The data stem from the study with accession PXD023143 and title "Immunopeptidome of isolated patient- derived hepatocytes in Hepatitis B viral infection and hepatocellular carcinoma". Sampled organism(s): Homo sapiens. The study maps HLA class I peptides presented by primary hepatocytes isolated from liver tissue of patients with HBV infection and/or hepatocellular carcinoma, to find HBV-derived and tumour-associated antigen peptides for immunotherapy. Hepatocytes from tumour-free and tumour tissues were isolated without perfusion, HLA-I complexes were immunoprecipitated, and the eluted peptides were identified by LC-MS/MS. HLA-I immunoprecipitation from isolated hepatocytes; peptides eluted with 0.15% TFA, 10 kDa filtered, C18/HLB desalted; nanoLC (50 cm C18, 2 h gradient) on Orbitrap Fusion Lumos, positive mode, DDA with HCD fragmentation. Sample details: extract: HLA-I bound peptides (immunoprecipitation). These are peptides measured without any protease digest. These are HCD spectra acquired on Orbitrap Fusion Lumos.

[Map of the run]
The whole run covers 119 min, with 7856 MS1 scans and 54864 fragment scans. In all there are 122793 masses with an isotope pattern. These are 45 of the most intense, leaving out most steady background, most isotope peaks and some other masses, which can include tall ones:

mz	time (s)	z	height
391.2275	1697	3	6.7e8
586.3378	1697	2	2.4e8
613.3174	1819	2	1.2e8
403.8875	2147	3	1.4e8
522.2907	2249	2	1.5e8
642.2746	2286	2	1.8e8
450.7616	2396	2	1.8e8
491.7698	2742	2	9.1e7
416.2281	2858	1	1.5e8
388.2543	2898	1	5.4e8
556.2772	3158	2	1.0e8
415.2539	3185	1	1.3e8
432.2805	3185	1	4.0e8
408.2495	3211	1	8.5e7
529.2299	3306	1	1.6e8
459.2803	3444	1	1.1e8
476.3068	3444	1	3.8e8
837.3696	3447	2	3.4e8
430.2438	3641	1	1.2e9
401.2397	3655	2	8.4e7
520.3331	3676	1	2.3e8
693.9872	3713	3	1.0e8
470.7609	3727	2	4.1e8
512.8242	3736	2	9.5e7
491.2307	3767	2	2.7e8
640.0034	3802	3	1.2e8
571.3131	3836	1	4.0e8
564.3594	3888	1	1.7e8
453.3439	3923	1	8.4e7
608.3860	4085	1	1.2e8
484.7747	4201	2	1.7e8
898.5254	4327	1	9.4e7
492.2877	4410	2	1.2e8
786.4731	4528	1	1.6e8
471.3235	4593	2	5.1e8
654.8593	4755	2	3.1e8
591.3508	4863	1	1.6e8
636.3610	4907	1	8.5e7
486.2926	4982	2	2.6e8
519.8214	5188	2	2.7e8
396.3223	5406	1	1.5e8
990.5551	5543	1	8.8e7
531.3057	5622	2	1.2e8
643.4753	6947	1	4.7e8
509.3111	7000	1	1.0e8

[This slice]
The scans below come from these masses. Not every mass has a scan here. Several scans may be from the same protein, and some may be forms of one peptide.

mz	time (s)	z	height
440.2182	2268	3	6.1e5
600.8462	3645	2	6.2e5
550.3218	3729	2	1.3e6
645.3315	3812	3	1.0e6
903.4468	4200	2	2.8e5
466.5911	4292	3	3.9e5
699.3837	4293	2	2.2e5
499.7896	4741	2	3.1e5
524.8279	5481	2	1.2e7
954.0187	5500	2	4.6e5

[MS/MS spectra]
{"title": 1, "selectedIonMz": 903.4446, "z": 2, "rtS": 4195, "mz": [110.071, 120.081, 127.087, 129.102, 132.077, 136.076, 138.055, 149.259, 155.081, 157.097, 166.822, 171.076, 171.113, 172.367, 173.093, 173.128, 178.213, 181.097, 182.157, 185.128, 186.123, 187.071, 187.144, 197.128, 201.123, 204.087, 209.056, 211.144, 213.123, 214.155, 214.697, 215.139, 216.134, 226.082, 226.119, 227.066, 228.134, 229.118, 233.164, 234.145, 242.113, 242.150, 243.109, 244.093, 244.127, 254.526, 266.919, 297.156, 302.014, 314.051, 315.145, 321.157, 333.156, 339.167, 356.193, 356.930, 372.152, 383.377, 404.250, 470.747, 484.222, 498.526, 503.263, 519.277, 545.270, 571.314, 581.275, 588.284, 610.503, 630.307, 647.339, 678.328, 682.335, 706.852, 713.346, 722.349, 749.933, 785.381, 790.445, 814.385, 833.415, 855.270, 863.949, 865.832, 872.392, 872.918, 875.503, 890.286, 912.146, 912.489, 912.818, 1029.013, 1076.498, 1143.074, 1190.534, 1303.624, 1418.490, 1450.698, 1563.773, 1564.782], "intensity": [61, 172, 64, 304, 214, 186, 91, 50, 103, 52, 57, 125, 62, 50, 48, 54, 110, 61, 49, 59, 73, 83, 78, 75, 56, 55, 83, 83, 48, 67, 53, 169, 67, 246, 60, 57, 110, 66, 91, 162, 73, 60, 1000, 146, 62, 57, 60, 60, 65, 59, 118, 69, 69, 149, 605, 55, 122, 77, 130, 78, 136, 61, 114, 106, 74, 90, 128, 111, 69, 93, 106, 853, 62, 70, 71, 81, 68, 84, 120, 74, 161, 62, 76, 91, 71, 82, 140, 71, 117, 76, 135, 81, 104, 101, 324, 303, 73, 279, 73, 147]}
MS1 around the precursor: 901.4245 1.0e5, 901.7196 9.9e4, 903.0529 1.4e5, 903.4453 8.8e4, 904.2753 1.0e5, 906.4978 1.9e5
Peptide call: NQLFINNEWQDAVSK
ID confidence: 0.99
Fragment matches: y2 (234.15), y4 (404.25), y5 (519.28), y6 (647.34), y7 (833.42), y9 (1076.50), y10 (1190.53), y11 (1303.62), y12 (1450.70), y13 (1563.77), b2 (243.11), b3 (356.19), b4 (503.26), y1-H2O (129.10), y2-H2O (216.13), y6-NH3 (630.31), b2-NH3 (226.08), b3-NH3 (339.17), F immonium (120.08)

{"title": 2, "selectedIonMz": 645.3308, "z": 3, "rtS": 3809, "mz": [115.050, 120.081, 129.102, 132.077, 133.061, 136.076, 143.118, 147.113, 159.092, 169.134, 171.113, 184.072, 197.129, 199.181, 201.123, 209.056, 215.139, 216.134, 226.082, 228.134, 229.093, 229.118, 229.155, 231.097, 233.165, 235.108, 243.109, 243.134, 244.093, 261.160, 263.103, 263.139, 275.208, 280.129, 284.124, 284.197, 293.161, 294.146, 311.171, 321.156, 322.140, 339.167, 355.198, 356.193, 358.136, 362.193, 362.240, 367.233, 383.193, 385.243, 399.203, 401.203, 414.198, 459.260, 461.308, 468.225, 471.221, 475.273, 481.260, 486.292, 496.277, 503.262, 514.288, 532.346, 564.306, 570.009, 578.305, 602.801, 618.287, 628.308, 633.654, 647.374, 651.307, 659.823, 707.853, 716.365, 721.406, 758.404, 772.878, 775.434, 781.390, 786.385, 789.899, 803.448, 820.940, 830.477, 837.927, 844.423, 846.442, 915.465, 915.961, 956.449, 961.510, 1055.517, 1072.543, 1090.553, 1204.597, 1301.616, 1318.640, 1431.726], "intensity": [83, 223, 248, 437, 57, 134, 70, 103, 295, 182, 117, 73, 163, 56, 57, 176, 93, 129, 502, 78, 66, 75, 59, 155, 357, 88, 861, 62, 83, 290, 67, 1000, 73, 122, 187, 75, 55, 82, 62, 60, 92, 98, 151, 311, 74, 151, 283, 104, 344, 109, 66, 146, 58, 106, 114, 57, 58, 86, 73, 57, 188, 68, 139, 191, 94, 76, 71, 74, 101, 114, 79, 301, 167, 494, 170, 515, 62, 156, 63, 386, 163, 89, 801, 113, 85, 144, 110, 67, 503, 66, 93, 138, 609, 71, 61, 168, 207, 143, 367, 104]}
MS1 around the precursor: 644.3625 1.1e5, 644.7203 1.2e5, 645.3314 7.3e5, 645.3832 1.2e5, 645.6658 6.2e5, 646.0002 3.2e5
Against scan 1, this peptide measures about 128.10 Da heavier. Shared peaks include scan 1's b2, b3 and b4. Moved by the same mass: that scan's y2 to 362.24 (y3 here), y4 to 532.35 (y5 here), y5 to 647.37 (y6 here), y6 to 775.43 (y7 here), y7 to 961.51 (y8 here).
Peptide call: NQLFINNEWQDAVSKK
ID confidence: 0.99
Fragment matches: y1 (147.11), y2 (275.21), y3 (362.24), y4 (461.31), y5 (532.35), y6 (647.37), y7 (775.43), y8 (961.51), y8++ (481.26), y9 (1090.55), y10 (1204.60), y10++ (602.80), y11 (1318.64), y11++ (659.82), y12 (1431.73), y12++ (716.37), y13++ (789.90), y14++ (846.44), b2 (243.11), b3 (356.19), b4 (503.26), y1-H2O (129.10), y7-NH3 (758.40), y9-H2O (1072.54), y11-NH3 (1301.62), y11-NH3++ (651.31), y12-NH3++ (707.85), y13-NH3++ (781.39), y14-NH3++ (837.93), b2-NH3 (226.08), b3-NH3 (339.17), b8-NH3 (956.45), int AV-CO (143.12), int AV (171.11), int SK (216.13), int IN (228.13), int NN (229.09), int LF-CO (233.17), int NE (244.09), int LF (261.16), int NNE (358.14), int QDAV (414.20), int INNE (471.22), F immonium (120.08), W immonium (159.09)

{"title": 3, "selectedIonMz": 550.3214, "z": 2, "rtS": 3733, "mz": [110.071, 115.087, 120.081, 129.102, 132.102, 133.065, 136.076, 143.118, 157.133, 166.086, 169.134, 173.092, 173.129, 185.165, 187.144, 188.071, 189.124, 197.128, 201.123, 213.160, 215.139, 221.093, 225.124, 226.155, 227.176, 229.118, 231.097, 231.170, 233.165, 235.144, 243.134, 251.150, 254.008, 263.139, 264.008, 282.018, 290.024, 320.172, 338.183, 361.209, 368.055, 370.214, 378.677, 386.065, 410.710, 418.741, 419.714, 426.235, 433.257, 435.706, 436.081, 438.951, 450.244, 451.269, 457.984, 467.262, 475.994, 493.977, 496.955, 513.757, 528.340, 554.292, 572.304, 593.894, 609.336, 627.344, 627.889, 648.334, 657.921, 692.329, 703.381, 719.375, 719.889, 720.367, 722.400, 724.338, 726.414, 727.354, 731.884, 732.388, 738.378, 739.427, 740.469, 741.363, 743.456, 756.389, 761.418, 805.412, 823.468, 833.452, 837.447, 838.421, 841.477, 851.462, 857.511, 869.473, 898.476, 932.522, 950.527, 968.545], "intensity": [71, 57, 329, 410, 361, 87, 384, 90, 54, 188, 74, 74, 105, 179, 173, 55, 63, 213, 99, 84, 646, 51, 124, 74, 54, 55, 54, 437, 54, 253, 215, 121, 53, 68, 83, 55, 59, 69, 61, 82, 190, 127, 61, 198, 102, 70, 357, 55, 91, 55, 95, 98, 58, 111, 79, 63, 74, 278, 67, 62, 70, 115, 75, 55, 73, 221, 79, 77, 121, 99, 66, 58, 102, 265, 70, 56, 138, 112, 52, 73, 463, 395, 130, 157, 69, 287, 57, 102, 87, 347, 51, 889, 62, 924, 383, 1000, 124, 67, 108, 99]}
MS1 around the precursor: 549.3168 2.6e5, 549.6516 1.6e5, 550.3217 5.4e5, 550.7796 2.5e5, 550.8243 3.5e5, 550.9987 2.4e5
Peptide call: ELGGKSPSIVL
ID confidence: 0.99
Fragment matches: y1 (132.10), y2 (231.17), y5 (528.34), y9 (857.51), b2 (243.13), b6 (572.30), b8 (756.39), b9 (869.47), b10 (968.55), y2-H2O (213.16), b2-H2O (225.12), b5-H2O (467.26), b6-H2O (554.29), b8-H2O (738.38), b9-H2O (851.46), b9-H2O++ (426.24), b10-H2O (950.53), a2 (215.14), a9 (841.48)

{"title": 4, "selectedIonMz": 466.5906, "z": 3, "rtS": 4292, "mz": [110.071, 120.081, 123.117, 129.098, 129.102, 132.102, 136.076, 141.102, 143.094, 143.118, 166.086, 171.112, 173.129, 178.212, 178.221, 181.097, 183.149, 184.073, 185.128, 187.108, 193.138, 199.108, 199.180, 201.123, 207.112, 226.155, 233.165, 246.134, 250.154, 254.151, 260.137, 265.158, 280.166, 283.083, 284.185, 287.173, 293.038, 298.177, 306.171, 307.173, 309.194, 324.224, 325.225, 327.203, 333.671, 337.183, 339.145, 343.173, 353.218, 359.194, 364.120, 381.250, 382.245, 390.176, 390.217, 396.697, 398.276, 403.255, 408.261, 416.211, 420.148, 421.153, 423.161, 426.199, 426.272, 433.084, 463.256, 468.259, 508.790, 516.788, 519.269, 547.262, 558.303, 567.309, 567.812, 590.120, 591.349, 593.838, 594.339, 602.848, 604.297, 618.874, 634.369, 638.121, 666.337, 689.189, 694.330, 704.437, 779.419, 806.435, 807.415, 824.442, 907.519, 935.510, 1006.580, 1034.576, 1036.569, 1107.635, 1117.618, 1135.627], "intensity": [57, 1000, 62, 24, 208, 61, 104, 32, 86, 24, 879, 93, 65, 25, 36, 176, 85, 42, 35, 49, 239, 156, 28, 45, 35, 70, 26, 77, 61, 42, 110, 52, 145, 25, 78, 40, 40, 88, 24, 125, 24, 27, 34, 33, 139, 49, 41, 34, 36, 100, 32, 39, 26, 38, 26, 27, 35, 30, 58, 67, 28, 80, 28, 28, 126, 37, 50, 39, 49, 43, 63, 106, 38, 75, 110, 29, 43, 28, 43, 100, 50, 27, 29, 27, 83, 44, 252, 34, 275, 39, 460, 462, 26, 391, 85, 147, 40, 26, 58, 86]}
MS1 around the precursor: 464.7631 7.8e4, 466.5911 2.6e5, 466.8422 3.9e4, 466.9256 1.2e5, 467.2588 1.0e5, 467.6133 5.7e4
Peptide call: GERGFFIKPTVF
ID confidence: 0.99
Fragment matches: y1 (166.09), y2 (265.16), y4 (463.26), y5 (591.35), y6 (704.44), b3 (343.17), b5 (547.26), b6 (694.33), b7 (807.42), b8 (935.51), b8++ (468.26), b9++ (516.79), b10++ (567.31), y5-H2O++ (287.17), b10-H2O++ (558.30), a5 (519.27), a6 (666.34), a7 (779.42), a8 (907.52), int PTV-H2O (280.17), int PTV (298.18), int KPT-H2O (309.19), int KPT (327.20), int KPTV (426.27), F immonium (120.08)

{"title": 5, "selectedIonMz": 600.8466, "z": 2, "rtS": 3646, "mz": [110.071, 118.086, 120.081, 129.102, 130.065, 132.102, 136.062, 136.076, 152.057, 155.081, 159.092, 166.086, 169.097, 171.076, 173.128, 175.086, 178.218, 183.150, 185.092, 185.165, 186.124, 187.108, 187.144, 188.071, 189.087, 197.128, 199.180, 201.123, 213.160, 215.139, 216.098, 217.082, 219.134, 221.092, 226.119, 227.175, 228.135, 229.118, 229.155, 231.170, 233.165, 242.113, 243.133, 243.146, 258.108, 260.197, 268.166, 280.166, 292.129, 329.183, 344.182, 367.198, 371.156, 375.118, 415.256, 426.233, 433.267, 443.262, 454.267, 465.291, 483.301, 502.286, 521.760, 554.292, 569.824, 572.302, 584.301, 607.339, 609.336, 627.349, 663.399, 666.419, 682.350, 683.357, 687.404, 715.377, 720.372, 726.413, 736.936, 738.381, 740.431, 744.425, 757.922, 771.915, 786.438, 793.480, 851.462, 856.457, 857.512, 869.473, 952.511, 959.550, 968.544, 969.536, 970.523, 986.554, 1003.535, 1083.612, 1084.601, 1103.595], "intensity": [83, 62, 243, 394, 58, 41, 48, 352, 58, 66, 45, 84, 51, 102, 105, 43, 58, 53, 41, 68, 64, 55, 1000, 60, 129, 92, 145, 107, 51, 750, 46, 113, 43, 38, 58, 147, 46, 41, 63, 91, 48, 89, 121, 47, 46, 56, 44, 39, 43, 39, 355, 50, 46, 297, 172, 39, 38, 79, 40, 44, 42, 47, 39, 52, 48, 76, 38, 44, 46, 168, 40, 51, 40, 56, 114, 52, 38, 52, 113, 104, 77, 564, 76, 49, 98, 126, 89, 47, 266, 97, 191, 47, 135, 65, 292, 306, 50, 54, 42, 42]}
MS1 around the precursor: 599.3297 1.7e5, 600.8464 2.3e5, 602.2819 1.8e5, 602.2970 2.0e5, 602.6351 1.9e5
Peptide call: TLELGGKSPSIV
ID confidence: 0.99
Fragment matches: y1 (118.09), y2 (231.17), y4 (415.26), y5 (502.29), y7 (687.40), y8 (744.43), y9 (857.51), y10 (986.55), b2 (215.14), b3 (344.18), b8 (786.44), b10 (970.52), b11 (1083.61), y2-H2O (213.16), y8-H2O (726.41), y10-H2O (968.54), y10-NH3 (969.54), b2-H2O (197.13), b10-H2O (952.51), a2 (187.14), int SI-CO (173.13), int SP (185.09), int GK (186.12), int SI (201.12), int LGG (228.14), int LE (243.13), int GGK (243.15)

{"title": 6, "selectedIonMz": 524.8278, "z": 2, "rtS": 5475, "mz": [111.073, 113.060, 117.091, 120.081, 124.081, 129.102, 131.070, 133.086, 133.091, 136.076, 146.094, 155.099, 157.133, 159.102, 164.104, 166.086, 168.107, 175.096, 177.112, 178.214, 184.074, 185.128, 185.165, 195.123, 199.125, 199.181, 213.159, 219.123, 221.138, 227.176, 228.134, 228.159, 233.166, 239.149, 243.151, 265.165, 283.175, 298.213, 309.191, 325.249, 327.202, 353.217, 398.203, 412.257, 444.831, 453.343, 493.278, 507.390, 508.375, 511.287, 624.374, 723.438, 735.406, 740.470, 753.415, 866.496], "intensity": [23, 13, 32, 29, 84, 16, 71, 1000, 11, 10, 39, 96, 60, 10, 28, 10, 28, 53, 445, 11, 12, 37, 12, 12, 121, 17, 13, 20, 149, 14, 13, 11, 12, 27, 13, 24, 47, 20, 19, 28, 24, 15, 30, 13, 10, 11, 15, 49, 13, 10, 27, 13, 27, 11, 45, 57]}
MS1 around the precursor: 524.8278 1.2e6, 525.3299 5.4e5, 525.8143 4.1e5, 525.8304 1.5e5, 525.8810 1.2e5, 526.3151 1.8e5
Peptide call: unknown

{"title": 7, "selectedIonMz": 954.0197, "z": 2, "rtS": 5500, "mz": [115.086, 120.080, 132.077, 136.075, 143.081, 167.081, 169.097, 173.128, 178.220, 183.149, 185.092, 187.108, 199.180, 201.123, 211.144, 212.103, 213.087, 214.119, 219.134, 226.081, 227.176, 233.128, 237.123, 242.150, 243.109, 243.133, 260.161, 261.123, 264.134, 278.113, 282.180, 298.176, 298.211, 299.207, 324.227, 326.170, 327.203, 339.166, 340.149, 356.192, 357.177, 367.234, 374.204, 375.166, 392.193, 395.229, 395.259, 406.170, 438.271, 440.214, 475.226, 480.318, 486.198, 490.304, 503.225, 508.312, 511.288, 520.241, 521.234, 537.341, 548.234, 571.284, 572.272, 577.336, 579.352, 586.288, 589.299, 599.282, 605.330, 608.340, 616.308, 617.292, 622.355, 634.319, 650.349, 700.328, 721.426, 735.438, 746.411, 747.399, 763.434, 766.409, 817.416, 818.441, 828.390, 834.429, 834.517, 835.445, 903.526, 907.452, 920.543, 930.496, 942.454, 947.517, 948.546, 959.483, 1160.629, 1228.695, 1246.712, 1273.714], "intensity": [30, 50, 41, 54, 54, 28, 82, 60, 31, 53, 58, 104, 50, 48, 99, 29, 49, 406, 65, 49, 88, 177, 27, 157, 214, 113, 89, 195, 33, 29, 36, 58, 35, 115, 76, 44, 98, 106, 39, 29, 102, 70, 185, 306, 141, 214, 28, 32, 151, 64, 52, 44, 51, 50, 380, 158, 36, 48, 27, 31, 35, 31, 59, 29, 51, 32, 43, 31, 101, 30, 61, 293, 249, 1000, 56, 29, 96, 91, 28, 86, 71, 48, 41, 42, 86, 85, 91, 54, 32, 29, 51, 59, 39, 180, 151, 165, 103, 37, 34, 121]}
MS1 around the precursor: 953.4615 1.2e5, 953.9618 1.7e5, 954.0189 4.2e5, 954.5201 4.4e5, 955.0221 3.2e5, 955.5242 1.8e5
Peptide call: AAALPSPILNPDIPYNQL
ID confidence: 0.99
Fragment matches: y2 (260.16), y3 (374.20), y5 (634.32), y6 (747.40), y8 (959.48), b2 (143.08), b3 (214.12), b4 (327.20), b6 (511.29), b7 (608.34), b8 (721.43), b10 (948.55), b12 (1160.63), b13 (1273.71), y2-H2O (242.15), y2-NH3 (243.13), y3-H2O (356.19), y3-NH3 (357.18), y4-NH3 (520.24), y5-NH3 (617.29), y8-NH3 (942.45), a2 (115.09), a4 (299.21), int ALP (282.18), int LPS (298.18), int PIL (324.23), int PDI (326.17), int PYN (375.17), int LPSP (395.23), int YNQ (406.17), int PILN (438.27), int LNPD (440.21), int PYNQ (503.23), int PSPIL (508.31), int PDIPY (586.29), int PSPILN (622.36), int PILNPD (650.35), int PDIPYN (700.33), Y immonium (136.08)

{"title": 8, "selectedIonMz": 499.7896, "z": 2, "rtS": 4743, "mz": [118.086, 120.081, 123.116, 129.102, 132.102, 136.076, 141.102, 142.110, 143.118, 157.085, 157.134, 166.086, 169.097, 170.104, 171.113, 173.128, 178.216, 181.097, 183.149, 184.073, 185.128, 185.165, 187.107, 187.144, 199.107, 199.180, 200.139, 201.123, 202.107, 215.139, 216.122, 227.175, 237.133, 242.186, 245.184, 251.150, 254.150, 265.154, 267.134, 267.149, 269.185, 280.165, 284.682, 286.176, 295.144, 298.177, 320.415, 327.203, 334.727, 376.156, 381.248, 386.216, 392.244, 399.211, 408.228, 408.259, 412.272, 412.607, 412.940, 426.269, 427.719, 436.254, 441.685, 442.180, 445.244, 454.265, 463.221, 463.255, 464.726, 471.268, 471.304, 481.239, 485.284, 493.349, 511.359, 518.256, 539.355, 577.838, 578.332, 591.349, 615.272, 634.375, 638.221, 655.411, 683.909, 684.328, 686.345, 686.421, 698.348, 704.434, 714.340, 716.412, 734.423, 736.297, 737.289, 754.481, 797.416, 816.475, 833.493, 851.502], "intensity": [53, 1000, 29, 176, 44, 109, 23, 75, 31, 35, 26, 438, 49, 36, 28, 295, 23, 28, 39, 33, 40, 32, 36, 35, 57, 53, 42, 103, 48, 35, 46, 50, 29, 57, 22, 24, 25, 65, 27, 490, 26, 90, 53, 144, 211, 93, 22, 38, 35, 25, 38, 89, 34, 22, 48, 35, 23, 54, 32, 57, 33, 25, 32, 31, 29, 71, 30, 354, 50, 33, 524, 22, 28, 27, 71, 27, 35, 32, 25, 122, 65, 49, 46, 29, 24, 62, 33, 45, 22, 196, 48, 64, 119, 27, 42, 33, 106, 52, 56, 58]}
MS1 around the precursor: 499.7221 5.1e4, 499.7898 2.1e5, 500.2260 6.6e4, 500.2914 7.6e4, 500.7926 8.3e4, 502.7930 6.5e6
Relative to scan 4, this peptide measures about 399.19 Da lighter. The peaks in common include that scan's y1, y2, y4, y5 and y6. Moved by the same mass: scan 4's b6 to 295.14 (b2 here), b7 to 408.23 (b3 here).
Peptide call: FFIKPTVF
ID confidence: 0.99
Fragment matches: y1 (166.09), y2 (265.15), y4 (463.26), y5 (591.35), y6 (704.43), y7 (851.50), b2 (295.14), b3 (408.23), b6 (734.42), b7 (833.49), y4-H2O (445.24), y6-H2O (686.42), b6-H2O (716.41), a2 (267.15), int PT-CO (171.11), int TV-CO (173.13), int PT-H2O (181.10), int PT (199.11), int TV (201.12), int IK (242.19), int PTV-H2O (280.17), int PTV (298.18), int KPT (327.20), int KPTV (426.27), F immonium (120.08)

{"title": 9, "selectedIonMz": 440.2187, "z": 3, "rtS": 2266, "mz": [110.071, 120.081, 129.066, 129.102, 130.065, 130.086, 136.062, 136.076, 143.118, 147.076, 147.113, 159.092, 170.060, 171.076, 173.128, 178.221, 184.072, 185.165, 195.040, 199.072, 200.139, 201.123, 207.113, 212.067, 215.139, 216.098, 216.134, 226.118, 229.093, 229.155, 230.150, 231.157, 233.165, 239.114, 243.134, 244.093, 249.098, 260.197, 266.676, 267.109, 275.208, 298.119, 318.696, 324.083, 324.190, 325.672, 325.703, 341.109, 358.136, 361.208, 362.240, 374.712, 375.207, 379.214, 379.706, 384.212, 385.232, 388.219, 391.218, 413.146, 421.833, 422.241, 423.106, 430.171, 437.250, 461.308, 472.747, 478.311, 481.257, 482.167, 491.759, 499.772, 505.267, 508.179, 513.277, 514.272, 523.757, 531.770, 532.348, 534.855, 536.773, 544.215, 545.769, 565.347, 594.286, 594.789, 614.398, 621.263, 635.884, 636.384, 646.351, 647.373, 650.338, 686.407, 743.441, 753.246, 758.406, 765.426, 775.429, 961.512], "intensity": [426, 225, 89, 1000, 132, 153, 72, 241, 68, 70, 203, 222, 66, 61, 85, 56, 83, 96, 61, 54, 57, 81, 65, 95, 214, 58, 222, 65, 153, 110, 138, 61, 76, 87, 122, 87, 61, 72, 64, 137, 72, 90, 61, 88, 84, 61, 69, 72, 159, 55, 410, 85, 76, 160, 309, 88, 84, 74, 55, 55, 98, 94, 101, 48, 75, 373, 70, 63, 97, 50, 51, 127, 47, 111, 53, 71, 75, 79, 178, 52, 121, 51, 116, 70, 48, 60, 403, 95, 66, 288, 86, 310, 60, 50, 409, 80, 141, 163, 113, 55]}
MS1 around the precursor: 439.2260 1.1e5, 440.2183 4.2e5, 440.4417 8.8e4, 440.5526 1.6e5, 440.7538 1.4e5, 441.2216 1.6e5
Relative to scan 2, the neutral mass is about 615.34 Da lighter. The peaks in common include that scan's y2, y3, y4, y5, y6, y7, y8 and y8++.
Peptide call: NNEWQDAVSKK
ID confidence: 0.99
Fragment matches: y1 (147.11), y2 (275.21), y3 (362.24), y4 (461.31), y4++ (231.16), y5 (532.35), y5++ (266.68), y6 (647.37), y6++ (324.19), y7 (775.43), y7++ (388.22), y8 (961.51), y8++ (481.26), b2 (229.09), b3 (358.14), b4 (544.22), y1-H2O (129.10), y1-NH3 (130.09), y7-NH3 (758.41), y7-H2O++ (379.21), y7-NH3++ (379.71), y8-NH3++ (472.75), y9-H2O++ (536.77), y10-NH3++ (594.29), b2-NH3 (212.07), b3-NH3 (341.11), int NEW (430.17), W immonium (159.09), y10-NH3++ M+1 (594.79)

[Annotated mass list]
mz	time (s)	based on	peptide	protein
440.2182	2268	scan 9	NNEWQDAVSKK	ALDH1B1
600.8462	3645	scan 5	TLELGGKSPSIV	ALDH1B1
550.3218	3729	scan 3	ELGGKSPSIVL	ALDH1B1
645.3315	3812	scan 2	NQLFINNEWQDAVSKK	ALDH1B1
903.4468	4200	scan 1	NQLFINNEWQDAVSK	ALDH1B1
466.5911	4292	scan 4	GERGFFIKPTVF	ALDH1B1
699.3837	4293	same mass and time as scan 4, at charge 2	GERGFFIKPTVF	ALDH1B1
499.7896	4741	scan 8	FFIKPTVF	ALDH1B1
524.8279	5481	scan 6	probably a PEG-type polymer or detergent, in a series 44.026 Da apart in neutral mass	-
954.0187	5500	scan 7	AAALPSPILNPDIPYNQL	ALDH1B1

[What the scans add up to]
- Scans 1, 2, 3, 4, 5, 7, 8 and 9: 8 peptides of Aldehyde dehydrogenase X, mitochondrial (ALDH1B1, P30837). These scans cover residues 22-52, 283-295 and 392-403 of its 517 residues.